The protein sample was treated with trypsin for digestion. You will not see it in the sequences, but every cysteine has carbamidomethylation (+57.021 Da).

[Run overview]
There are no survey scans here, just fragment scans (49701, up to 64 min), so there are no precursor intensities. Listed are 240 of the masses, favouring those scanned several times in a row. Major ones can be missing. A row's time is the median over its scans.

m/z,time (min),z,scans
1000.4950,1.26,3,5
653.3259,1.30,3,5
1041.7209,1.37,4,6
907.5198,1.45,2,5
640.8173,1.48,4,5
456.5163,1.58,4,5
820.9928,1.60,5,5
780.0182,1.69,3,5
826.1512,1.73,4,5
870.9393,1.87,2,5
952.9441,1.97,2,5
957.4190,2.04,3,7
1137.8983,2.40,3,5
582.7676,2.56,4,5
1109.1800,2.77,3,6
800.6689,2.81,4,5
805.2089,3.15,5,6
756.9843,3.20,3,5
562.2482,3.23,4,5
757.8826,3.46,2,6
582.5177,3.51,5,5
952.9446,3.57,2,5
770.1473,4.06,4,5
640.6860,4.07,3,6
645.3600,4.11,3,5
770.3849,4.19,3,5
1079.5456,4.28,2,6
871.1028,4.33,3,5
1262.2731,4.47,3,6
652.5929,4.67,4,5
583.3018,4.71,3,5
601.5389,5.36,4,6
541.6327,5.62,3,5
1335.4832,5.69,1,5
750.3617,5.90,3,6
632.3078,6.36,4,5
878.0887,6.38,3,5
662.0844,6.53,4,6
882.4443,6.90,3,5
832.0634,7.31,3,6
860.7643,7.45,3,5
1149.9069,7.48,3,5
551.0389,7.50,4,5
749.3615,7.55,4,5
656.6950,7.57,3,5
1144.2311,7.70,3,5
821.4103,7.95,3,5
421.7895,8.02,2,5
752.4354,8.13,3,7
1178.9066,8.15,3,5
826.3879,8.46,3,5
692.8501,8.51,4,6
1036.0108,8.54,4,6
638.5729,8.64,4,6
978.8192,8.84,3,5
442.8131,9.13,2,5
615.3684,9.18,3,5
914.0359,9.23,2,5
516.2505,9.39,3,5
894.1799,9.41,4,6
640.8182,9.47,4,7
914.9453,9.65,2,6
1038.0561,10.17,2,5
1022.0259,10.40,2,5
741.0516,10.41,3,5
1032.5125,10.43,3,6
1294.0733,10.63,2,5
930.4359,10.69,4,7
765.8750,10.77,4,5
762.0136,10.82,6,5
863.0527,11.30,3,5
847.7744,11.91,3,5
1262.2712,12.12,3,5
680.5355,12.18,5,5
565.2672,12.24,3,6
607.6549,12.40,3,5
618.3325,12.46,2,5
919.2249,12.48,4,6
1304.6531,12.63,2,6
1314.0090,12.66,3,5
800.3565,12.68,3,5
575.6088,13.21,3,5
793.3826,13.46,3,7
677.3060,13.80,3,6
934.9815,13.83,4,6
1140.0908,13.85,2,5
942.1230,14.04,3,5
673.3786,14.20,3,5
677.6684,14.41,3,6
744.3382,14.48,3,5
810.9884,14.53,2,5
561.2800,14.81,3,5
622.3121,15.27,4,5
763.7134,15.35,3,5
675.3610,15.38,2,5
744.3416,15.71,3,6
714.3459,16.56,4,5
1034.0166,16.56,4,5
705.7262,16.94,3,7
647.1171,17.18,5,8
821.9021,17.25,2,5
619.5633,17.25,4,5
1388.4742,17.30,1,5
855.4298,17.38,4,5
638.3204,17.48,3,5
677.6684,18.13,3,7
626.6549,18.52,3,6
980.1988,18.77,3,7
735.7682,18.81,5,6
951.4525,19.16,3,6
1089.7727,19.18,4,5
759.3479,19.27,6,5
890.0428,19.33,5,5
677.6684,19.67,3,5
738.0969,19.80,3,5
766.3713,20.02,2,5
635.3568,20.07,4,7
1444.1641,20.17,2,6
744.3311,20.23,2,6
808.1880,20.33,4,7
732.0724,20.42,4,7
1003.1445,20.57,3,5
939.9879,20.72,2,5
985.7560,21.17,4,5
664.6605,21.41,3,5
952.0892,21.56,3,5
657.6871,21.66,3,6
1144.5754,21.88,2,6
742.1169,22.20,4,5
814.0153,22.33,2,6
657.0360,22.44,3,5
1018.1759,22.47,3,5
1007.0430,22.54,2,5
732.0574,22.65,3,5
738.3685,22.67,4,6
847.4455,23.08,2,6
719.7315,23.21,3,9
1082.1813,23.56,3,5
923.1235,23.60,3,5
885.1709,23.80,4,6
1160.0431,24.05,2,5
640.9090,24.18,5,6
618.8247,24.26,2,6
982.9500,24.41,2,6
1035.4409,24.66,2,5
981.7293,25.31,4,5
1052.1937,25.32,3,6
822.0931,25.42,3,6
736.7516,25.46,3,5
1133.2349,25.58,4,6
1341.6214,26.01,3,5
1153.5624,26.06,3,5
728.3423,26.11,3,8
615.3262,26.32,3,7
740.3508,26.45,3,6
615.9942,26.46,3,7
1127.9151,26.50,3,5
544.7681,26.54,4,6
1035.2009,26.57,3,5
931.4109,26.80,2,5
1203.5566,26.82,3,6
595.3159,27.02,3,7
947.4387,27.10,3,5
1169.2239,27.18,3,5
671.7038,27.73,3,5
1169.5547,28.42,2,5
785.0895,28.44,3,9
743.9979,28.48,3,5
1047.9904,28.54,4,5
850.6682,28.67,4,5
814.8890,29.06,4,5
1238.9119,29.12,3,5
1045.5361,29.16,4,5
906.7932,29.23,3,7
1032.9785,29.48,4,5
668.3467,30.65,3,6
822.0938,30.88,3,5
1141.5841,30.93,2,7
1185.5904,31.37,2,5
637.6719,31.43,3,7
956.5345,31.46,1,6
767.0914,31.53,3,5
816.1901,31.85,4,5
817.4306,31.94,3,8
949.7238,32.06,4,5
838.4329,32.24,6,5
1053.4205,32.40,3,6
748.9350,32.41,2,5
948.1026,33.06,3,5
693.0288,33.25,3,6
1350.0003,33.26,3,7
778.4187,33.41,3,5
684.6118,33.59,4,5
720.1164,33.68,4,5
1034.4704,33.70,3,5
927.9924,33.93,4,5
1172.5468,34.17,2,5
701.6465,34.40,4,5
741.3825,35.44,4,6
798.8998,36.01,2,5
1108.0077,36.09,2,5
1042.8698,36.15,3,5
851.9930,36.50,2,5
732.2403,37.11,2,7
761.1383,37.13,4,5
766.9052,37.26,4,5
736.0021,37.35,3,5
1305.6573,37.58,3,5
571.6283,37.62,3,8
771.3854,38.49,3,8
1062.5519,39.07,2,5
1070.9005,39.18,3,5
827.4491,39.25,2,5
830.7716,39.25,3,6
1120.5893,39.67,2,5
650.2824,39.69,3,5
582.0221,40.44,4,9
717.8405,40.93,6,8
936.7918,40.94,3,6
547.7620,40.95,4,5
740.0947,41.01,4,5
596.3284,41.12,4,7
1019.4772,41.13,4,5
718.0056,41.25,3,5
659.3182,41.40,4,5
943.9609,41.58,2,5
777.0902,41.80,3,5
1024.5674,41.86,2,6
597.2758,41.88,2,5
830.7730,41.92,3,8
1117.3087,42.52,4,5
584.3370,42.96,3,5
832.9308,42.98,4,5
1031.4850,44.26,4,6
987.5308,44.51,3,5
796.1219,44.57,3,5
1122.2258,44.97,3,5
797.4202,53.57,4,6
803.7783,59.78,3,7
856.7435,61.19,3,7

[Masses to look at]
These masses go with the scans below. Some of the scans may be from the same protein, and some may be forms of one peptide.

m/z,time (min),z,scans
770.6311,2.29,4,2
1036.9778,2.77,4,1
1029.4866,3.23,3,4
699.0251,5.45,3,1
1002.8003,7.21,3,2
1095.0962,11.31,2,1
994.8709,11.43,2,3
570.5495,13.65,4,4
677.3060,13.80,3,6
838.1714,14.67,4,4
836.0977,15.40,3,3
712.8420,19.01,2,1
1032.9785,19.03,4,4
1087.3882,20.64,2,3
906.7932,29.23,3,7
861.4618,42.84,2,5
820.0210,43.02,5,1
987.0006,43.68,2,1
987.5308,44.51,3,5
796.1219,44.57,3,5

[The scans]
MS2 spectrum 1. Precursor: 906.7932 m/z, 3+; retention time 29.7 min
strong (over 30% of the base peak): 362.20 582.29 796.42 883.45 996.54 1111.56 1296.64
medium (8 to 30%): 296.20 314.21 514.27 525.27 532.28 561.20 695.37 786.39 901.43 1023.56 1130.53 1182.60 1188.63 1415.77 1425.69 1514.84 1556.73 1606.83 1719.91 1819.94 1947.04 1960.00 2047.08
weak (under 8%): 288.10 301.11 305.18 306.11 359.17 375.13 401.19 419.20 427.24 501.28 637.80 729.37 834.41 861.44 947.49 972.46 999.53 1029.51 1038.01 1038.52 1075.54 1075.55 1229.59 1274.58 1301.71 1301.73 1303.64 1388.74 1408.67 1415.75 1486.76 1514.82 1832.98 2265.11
First choice: GGTHLIQILNVM[+15.9949]ENADLSTLGYGASK
Confidence in the match: fairly high, 85%
Peak identities: y(3) = 305.18, y(4) = 362.20, y(5) = 525.27, y(6) = 582.29, y(7) = 695.37, y(8) = 796.42, y(9) = 883.45, y(10) = 996.54, y(11) = 1111.56, y(12) = 1182.60, y(13) = 1296.64, y(14) = 1425.69, y(14)-NH3 = 1408.67, internal-NAD = 301.11

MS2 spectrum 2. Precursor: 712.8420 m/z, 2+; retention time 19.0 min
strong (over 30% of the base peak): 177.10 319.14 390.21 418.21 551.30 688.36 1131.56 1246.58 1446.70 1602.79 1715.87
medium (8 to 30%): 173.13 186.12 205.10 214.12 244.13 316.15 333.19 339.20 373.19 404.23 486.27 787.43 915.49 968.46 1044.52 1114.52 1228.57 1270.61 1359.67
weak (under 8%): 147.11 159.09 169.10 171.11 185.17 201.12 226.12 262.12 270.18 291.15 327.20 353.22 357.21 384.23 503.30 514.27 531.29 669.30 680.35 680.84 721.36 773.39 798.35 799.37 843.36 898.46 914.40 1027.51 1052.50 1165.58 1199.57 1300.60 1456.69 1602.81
First choice: no confident match
Part of the spectrum fits: GFNVIGVSIDSEQVHFAWK (3+, m/z 711.70): y(1) = 147.11, b(2) = 205.10, b(3) = 319.14, y(2) = 333.19, y(3) = 404.23, b(4) = 418.21, b(5) = 531.29, y(4) = 551.30, y(5) = 688.36, y(6) = 787.43, y(7) = 915.49, y(8) = 1044.52, y(9) = 1131.56, y(10) = 1246.58, y(11) = 1359.67, y(12) = 1446.70, y(14) = 1602.79, y(15) = 1715.87

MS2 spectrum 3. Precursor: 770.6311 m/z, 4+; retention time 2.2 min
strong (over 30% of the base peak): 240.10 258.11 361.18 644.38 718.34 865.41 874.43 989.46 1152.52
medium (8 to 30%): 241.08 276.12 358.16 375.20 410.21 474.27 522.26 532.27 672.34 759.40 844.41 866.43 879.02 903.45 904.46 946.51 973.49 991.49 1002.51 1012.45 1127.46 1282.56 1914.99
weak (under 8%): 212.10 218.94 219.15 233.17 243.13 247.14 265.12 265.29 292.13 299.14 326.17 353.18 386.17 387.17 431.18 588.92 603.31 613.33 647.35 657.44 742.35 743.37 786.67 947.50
First choice: EQLGMLATFISPNSPVIEYDDDGLIGER
Confidence in the match: medium, 75%
Alternative assignments: EQLGMLTAFISPNSPVIEYDDDGLIGER (very low, 10%)
More than one sequence is compatible with the scan.
Peak identities under the best match: y(3) = 361.18, y(4) = 474.27, y(6) = 644.38, y(7) = 759.40, y(8) = 874.43, y(9) = 989.46, y(10) = 1152.52, b(2) = 258.11, b(6) = 672.34, b(7) = 743.37, b(8) = 844.41, b(9) = 991.49, b(2)-H2O = 240.10, b(2)-NH3 = 241.08, b(3)-H2O = 353.18, b(4)-H2O = 410.21, b(9)-H2O = 973.49, internal-PN = 212.10, internal-IE = 243.13, internal-SPN = 299.14, internal-SPNS = 386.17

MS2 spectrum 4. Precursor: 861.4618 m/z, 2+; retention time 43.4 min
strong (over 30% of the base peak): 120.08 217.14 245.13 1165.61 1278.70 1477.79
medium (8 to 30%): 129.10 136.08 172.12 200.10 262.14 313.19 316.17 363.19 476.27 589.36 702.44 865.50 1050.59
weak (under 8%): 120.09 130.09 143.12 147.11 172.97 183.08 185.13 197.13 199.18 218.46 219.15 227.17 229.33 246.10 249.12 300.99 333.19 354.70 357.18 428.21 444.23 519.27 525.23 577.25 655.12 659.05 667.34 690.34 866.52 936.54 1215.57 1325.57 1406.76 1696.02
First choice: not identified

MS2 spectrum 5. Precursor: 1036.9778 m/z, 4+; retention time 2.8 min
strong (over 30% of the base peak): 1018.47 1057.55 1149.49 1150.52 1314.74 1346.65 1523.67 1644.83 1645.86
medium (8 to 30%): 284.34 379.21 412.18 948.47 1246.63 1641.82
First choice: YHDQFIVDMIQGGAGTSTNM[+15.9949]NM[+15.9949]NEVIANLALEYMGHK
Confidence in the match: low, 50%
Peak identities: y(8) = 948.47, y(11) = 1246.63, b(8) = 1018.47, b(9) = 1149.49

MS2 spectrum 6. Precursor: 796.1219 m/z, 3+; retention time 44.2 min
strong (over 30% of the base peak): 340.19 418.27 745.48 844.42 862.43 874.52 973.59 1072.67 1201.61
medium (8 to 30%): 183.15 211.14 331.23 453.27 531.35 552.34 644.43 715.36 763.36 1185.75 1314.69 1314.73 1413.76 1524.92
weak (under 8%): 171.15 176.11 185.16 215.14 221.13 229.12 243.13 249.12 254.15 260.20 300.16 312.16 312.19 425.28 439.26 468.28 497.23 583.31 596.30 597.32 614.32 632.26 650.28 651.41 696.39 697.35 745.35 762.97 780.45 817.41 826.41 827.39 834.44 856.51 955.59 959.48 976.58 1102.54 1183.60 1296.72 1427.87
First choice: FTSQGELVPLEIVVETILSAIK
Confidence in the match: high, 99%
Peak identities: y(2) = 260.20, y(3) = 331.23, y(4) = 418.27, y(5) = 531.35, y(6) = 644.43, y(7) = 745.48, y(8) = 874.52, y(9) = 973.59, y(10) = 1072.67, y(11) = 1185.75, y(13) = 1427.87, y(14) = 1524.92, y(14)^2 = 762.97, b(2) = 249.12, b(6) = 650.28, b(7) = 763.36, b(8) = 862.43, b(9) = 959.48, b(11) = 1201.61, b(12) = 1314.69, b(13) = 1413.76, y(8)-H2O = 856.51, y(9)-H2O = 955.59, b(6)-H2O = 632.26, b(7)-H2O = 745.35, b(8)-H2O = 844.42, b(11)-H2O = 1183.60, a(2) = 221.13, a(8) = 834.44, internal-PL-CO = 183.15, internal-PL = 211.14, internal-TI = 215.14, internal-VE = 229.12, internal-EL = 243.13, internal-GEL = 300.16, internal-PLE = 340.19, internal-ELVP = 439.26, internal-PLEI = 453.27, internal-PLEIV = 552.34, internal-PLEIVV = 651.41

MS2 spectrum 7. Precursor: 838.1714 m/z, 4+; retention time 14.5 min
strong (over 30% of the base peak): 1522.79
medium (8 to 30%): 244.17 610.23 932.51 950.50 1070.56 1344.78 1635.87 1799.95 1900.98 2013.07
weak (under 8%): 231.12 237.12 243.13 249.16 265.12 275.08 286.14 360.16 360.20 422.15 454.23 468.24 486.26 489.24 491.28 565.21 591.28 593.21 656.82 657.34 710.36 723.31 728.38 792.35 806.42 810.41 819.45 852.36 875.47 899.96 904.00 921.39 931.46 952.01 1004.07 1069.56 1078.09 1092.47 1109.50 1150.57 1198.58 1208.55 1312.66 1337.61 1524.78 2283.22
First choice: not identified

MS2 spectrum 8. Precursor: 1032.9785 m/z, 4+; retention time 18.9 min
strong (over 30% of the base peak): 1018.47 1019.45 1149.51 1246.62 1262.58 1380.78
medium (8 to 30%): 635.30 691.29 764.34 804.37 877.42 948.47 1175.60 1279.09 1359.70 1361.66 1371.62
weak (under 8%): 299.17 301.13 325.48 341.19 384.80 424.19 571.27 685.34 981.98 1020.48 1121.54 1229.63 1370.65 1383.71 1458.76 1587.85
First choice: YHDQFIVDMIQGGAGTSTNMNM[+15.9949]NEVIANLALEYMGHK
Confidence in the match: medium, 65%
Alternative assignments: YHDQFIVDMIQGGAGTSTNM[+15.9949]NMNEVIANLALEYMGHK (very low, 25%)
Same sequence; the site is what is uncertain.
Peak identities under the best match: y(3) = 341.19, y(5) = 635.30, y(6) = 764.34, y(7) = 877.42, y(8) = 948.47, y(10) = 1175.60, y(11) = 1246.62, y(12) = 1359.70, y(13) = 1458.76, y(17)^2 = 981.98, b(2) = 301.13, b(5) = 691.29, b(6) = 804.37, b(8) = 1018.47, b(9) = 1149.51, b(10) = 1262.58

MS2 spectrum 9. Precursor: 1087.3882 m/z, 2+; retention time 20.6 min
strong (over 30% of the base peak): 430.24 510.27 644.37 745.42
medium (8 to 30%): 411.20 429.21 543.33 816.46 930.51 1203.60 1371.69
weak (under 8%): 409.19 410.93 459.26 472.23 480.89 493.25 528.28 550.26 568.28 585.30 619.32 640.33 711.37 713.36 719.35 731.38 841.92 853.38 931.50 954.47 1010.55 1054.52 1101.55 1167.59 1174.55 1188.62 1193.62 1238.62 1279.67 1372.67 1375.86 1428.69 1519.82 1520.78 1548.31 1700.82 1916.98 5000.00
First choice: none found

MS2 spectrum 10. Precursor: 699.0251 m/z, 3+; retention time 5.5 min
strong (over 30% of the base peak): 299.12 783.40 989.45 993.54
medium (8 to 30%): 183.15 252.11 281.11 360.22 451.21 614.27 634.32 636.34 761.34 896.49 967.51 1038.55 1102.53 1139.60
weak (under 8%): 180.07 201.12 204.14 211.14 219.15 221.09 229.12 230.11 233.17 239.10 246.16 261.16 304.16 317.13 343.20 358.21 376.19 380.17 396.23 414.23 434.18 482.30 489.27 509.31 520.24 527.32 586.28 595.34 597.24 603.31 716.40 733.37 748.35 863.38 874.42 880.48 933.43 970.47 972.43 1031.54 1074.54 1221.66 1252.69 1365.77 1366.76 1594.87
First choice: NHQAYFLDIPLFFEVGGK
Confidence in the match: high, 99%
Peak identities: y(2) = 204.14, y(3) = 261.16, y(4) = 360.22, y(5) = 489.27, y(6) = 636.34, y(7) = 783.40, y(8) = 896.49, y(9) = 993.54, y(11) = 1221.66, b(2) = 252.11, b(3) = 380.17, b(4) = 451.21, b(5) = 614.27, b(6) = 761.34, b(7) = 874.42, b(8) = 989.45, b(9) = 1102.53, y(4)-NH3 = 343.20, b(4)-NH3 = 434.18, b(5)-NH3 = 597.24, b(5)-NH3^2 = 299.12, b(8)-NH3 = 972.43, a(5) = 586.28, a(9) = 1074.54, internal-IP-CO = 183.15, internal-LD-CO = 201.12, internal-IP = 211.14, internal-LD = 229.12, internal-PLF = 358.21, internal-FLD = 376.19, internal-PLFFE = 634.32
Probable second peptide in the scan: FVGLVIDEDNQDDLTDER (3+, m/z 698.33): b(3) = 304.16, y(4) = 520.24, y(6) = 748.35, y(7) = 863.38

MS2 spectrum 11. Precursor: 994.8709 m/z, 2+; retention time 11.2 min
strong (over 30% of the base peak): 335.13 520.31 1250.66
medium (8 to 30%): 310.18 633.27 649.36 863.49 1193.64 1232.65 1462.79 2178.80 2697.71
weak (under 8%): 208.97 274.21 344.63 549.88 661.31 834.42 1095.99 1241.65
First choice: unknown
Part of the spectrum fits: NGYLMAIAPTSSISILVGTTQTIEPIYK (3+, m/z 994.54): y(2) = 310.18, b(3) = 335.13, y(4) = 520.31, b(8) = 834.42, y(7) = 863.49, y(10) = 1193.64, y(11) = 1250.66

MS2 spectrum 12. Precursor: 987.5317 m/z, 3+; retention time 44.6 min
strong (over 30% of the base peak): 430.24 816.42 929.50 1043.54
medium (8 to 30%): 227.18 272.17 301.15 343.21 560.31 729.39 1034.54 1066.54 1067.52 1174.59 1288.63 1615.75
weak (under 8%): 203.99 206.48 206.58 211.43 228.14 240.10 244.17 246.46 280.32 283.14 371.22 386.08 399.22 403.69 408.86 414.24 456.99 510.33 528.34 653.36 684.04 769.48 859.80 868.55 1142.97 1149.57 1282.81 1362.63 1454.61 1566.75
First choice: IITTVLQVISNVIDYNMNISEAVSAPR
Confidence in the match: high, 99%
Peak identities: y(2) = 272.17, y(3) = 343.21, y(4) = 430.24, y(7) = 729.39, y(8) = 816.42, y(9) = 929.50, y(10) = 1043.54, y(11) = 1174.59, y(12) = 1288.63, b(2) = 227.18, b(5) = 528.34, b(7) = 769.48, b(8) = 868.55, b(5)-H2O = 510.33, internal-QV = 228.14, internal-SNV = 301.15

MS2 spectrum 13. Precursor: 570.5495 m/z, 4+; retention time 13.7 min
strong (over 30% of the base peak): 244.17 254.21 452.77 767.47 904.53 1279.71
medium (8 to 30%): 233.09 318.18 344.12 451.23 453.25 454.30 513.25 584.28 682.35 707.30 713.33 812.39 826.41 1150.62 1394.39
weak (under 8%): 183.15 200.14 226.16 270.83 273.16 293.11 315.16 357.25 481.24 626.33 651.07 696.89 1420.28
First choice: LGFYENYLDFIHAELPLPK
Confidence in the match: high, 99%
Peak identities: y(2) = 244.17, y(3) = 357.25, y(4) = 454.30, y(7) = 767.47, y(8) = 904.53, y(8)^2 = 452.77, y(11) = 1279.71, y(12)^2 = 696.89, b(3) = 318.18, b(4) = 481.24, y(2)-H2O = 226.16, b(6)-NH3 = 707.30, a(4) = 453.25, internal-YE = 293.11, internal-IHAE = 451.23, internal-DFIH = 513.25

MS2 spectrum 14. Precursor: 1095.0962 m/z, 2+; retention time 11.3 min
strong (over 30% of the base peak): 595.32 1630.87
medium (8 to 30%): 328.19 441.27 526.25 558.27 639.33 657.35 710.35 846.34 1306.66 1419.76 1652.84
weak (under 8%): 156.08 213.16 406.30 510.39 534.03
First choice: IVDLSEIIANAQVIDPSALAH
Confidence in the match: fairly high, 90%
Peak identities: y(1) = 156.08, y(6) = 595.32, y(7) = 710.35, y(13) = 1306.66, y(14) = 1419.76, b(2) = 213.16, b(3) = 328.19, b(4) = 441.27, b(6) = 657.35, b(6)-H2O = 639.33

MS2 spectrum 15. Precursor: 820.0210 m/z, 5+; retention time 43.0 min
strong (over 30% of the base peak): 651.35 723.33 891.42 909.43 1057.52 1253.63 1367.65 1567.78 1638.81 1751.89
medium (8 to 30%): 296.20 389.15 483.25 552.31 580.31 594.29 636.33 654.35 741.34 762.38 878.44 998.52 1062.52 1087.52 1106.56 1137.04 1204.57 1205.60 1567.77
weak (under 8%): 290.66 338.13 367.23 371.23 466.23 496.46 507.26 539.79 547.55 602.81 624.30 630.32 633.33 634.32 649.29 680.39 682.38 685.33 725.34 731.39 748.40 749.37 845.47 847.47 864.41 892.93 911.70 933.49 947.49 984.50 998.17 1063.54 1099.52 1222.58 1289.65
First choice: EEPKQEPAPVVEEKPAVESGTIIASIYFDFDKYEIK
Confidence in the match: fairly high, 90%
Peak identities: y(4) = 552.31, y(5) = 680.39, y(8) = 1057.52, y(9) = 1204.57, y(10) = 1367.65, y(12) = 1567.77, y(13) = 1638.81, y(14) = 1751.89, y(22)^2 = 1253.63, b(6) = 741.34, b(8) = 909.43, b(11)^2 = 602.81, y(3)-H2O = 371.23, b(3)-H2O = 338.13, b(4)-H2O = 466.23, b(5)-H2O = 594.29, b(6)-H2O = 723.33, b(8)-H2O = 891.42, b(10)-H2O = 1087.52, internal-PVV = 296.20, internal-APVV = 367.23, internal-EPKQ = 483.25, internal-PKQEP = 580.31, internal-PKQEPA = 651.35

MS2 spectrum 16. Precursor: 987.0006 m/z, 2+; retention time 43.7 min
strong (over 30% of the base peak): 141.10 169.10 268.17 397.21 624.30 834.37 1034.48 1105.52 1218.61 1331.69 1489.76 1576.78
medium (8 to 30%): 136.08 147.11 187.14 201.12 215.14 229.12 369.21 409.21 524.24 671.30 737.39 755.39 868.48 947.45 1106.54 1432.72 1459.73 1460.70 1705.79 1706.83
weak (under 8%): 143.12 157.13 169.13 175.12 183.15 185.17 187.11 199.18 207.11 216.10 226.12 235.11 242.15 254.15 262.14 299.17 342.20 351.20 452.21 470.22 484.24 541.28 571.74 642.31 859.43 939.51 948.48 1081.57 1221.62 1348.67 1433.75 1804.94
First choice: PAVESGTIIASIYFDFDK
Confidence in the match: high, 99%
Peak identities: y(1) = 147.11, y(2) = 262.14, y(3) = 409.21, y(4) = 524.24, y(5) = 671.30, y(6) = 834.37, y(7) = 947.45, y(8) = 1034.48, y(9) = 1105.52, y(10) = 1218.61, y(11) = 1331.69, y(12) = 1432.72, y(13) = 1489.76, y(14) = 1576.78, b(2) = 169.10, b(3) = 268.17, b(4) = 397.21, b(5) = 484.24, b(7) = 642.31, b(8) = 755.39, b(9) = 868.48, b(10) = 939.51, b(7)-H2O = 624.30, b(8)-H2O = 737.39, a(2) = 141.10, a(4) = 369.21, internal-TI-CO = 187.14, internal-SI = 201.12, internal-TI = 215.14, internal-VE = 229.12, immonium Y = 136.08

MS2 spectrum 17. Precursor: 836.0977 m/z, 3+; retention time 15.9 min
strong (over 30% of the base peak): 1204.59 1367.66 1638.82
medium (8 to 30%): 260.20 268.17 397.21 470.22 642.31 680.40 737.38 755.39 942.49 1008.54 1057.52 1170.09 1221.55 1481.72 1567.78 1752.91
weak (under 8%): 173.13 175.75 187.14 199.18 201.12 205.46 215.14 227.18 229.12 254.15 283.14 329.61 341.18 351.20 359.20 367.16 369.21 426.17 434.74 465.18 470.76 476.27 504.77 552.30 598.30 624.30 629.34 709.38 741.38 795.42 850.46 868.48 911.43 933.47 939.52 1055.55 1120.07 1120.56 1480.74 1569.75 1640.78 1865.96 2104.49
Relative to scan 16, the neutral mass is about 533.28 Da heavier. The peaks in common include that scan's b(3), b(4), b(7), b(8), b(9) and b(10). Moved by the same mass: that scan's y(1) to 680.40 (y(5) here), y(2) to 795.42 (y(6) here), y(3) to 942.49 (y(7) here), y(4) to 1057.52 (y(8) here), y(5) to 1204.59 (y(9) here).
First choice: PAVESGTIIASIYFDFDKYEIK
Confidence in the match: high, 99%
Peak identities: y(2) = 260.20, y(4) = 552.30, y(5) = 680.40, y(6) = 795.42, y(7) = 942.49, y(8) = 1057.52, y(9) = 1204.59, y(10) = 1367.66, y(11) = 1480.74, y(12) = 1567.78, y(13) = 1638.82, y(18)^2 = 1055.55, y(19)^2 = 1120.07, b(3) = 268.17, b(4) = 397.21, b(7) = 642.31, b(8) = 755.39, b(9) = 868.48, b(10) = 939.52, b(7)-H2O = 624.30, b(8)-H2O = 737.38, b(9)-H2O = 850.46, b(11)-H2O = 1008.54, internal-SI-CO = 173.13, internal-TI-CO = 187.14, internal-II-CO = 199.18, internal-SI = 201.12, internal-TI = 215.14, internal-II = 227.18, internal-VE = 229.12, internal-SGTI = 359.20, internal-YFD = 426.17

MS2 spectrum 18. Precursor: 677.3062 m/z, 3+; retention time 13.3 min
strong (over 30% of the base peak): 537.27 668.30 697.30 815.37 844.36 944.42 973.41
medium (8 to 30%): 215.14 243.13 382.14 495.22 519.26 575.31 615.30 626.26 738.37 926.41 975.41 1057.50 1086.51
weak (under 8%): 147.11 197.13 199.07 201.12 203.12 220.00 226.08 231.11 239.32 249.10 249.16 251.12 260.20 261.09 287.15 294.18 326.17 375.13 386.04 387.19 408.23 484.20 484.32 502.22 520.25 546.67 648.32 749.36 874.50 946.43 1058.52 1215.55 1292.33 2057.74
First choice: DEHLMAFELEFMENFK
Confidence in the match: high, 99%
Peak identities: y(1) = 147.11, y(2) = 294.18, y(3) = 408.23, y(4) = 537.27, y(5) = 668.30, y(6) = 815.37, y(7) = 944.42, y(8) = 1057.50, b(3) = 382.14, b(4) = 495.22, b(5) = 626.26, b(6) = 697.30, b(7) = 844.36, b(8) = 973.41, b(9) = 1086.51, b(10) = 1215.55, y(4)-H2O = 519.26, y(7)-H2O = 926.41, internal-EL-CO = 215.14, internal-EL = 243.13, internal-ME = 261.09, internal-MEN = 375.13

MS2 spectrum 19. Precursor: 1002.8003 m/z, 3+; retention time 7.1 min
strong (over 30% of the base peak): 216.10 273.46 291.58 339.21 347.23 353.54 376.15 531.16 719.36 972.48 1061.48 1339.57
First choice: DLM[+15.9949]LQNQIFSFVSQYDNNNQDESLK
Confidence in the match: fairly high, 90%
Peak identities: y(3) = 347.23, y(6) = 719.36, y(9) = 1061.48, y(11) = 1339.57, b(3) = 376.15, b(8) = 972.48, internal-SQ = 216.10

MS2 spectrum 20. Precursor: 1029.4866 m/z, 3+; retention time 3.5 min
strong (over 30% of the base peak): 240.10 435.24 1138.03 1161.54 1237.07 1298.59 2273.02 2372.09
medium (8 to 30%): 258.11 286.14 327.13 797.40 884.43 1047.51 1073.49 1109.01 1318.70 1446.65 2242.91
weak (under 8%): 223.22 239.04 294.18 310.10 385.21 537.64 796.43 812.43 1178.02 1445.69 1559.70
First choice: GVEQSLTVGAYFFQNFHNYSTNFPYR
Confidence in the match: fairly high, 90%
Peak identities: y(3) = 435.24, y(6) = 797.40, y(7) = 884.43, y(9) = 1161.54, y(10) = 1298.59, y(12) = 1559.70, y(18) = 2273.02, y(19) = 2372.09, y(20)^2 = 1237.07, b(3) = 286.14, y(19)-NH3^2 = 1178.02, b(8)-H2O = 796.43, internal-EQ-H2O = 240.10, internal-EQ = 258.11

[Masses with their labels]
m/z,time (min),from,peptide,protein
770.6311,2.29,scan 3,EQLGMLATFISPNSPVIEYDDDGLIGER (uncertain),"IS701 family transposase (A0AB73QNB7), if the peptide is right"
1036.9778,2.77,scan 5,YHDQFIVDMIQGGAGTSTNM[+15.9949]NM[+15.9949]NEVIANLALEYMGHK (uncertain),"a variant or close relative of aspA, if the peptide is right"
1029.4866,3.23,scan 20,GVEQSLTVGAYFFQNFHNYSTNFPYR,Uncharacterized protein (A0A438ZJB2)
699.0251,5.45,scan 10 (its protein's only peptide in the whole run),NHQAYFLDIPLFFEVGGK,coaE (rests on one peptide)
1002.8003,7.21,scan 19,DLM[+15.9949]LQNQIFSFVSQYDNNNQDESLK,IS701 family transposase (A0AB73QNB7)
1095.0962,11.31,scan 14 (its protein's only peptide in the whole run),IVDLSEIIANAQVIDPSALAH,greA (rests on one peptide)
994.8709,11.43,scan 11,unknown,-
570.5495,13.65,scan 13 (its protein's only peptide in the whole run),LGFYENYLDFIHAELPLPK,Response regulator (A0AB37V143) (rests on one peptide)
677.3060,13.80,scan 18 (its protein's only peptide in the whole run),DEHLMAFELEFMENFK,Flagellar motor protein (A0A024C633) (rests on one peptide)
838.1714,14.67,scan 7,unknown,-
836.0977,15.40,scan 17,PAVESGTIIASIYFDFDKYEIK,Outer membrane protein Omp18 (A0A2T6R3Y4)
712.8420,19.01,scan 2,unknown,-
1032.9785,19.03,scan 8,YHDQFIVDMIQGGAGTSTNMNM[+15.9949]NEVIANLALEYMGHK (site uncertain),a variant or close relative of aspA
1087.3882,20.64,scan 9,unknown,-
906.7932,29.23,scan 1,GGTHLIQILNVM[+15.9949]ENADLSTLGYGASK,Glutathione hydrolase proenzyme (A0A1Q9JC25)
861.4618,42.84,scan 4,unknown,-
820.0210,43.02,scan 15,EEPKQEPAPVVEEKPAVESGTIIASIYFDFDKYEIK,Outer membrane protein Omp18 (A0A2T6R3Y4)
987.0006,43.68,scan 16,PAVESGTIIASIYFDFDK,Outer membrane protein Omp18 (A0A2T6R3Y4)
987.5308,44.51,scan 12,IITTVLQVISNVIDYNMNISEAVSAPR,Glutathione hydrolase proenzyme (A0A1Q9JC25)
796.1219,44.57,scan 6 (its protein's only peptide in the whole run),FTSQGELVPLEIVVETILSAIK,adk (rests on one peptide)

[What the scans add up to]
- Scans 1 and 12: 2 peptides of Glutathione hydrolase proenzyme (BIZ48_07095, A0A1Q9JC25). These scans cover residues 285-310 and 476-502 of its 567 residues.
- Scans 15, 16 and 17: 3 peptides of Outer membrane protein Omp18 (HK440_06255, A0A2T6R3Y4). These scans cover residues 51-86 of its 179 residues.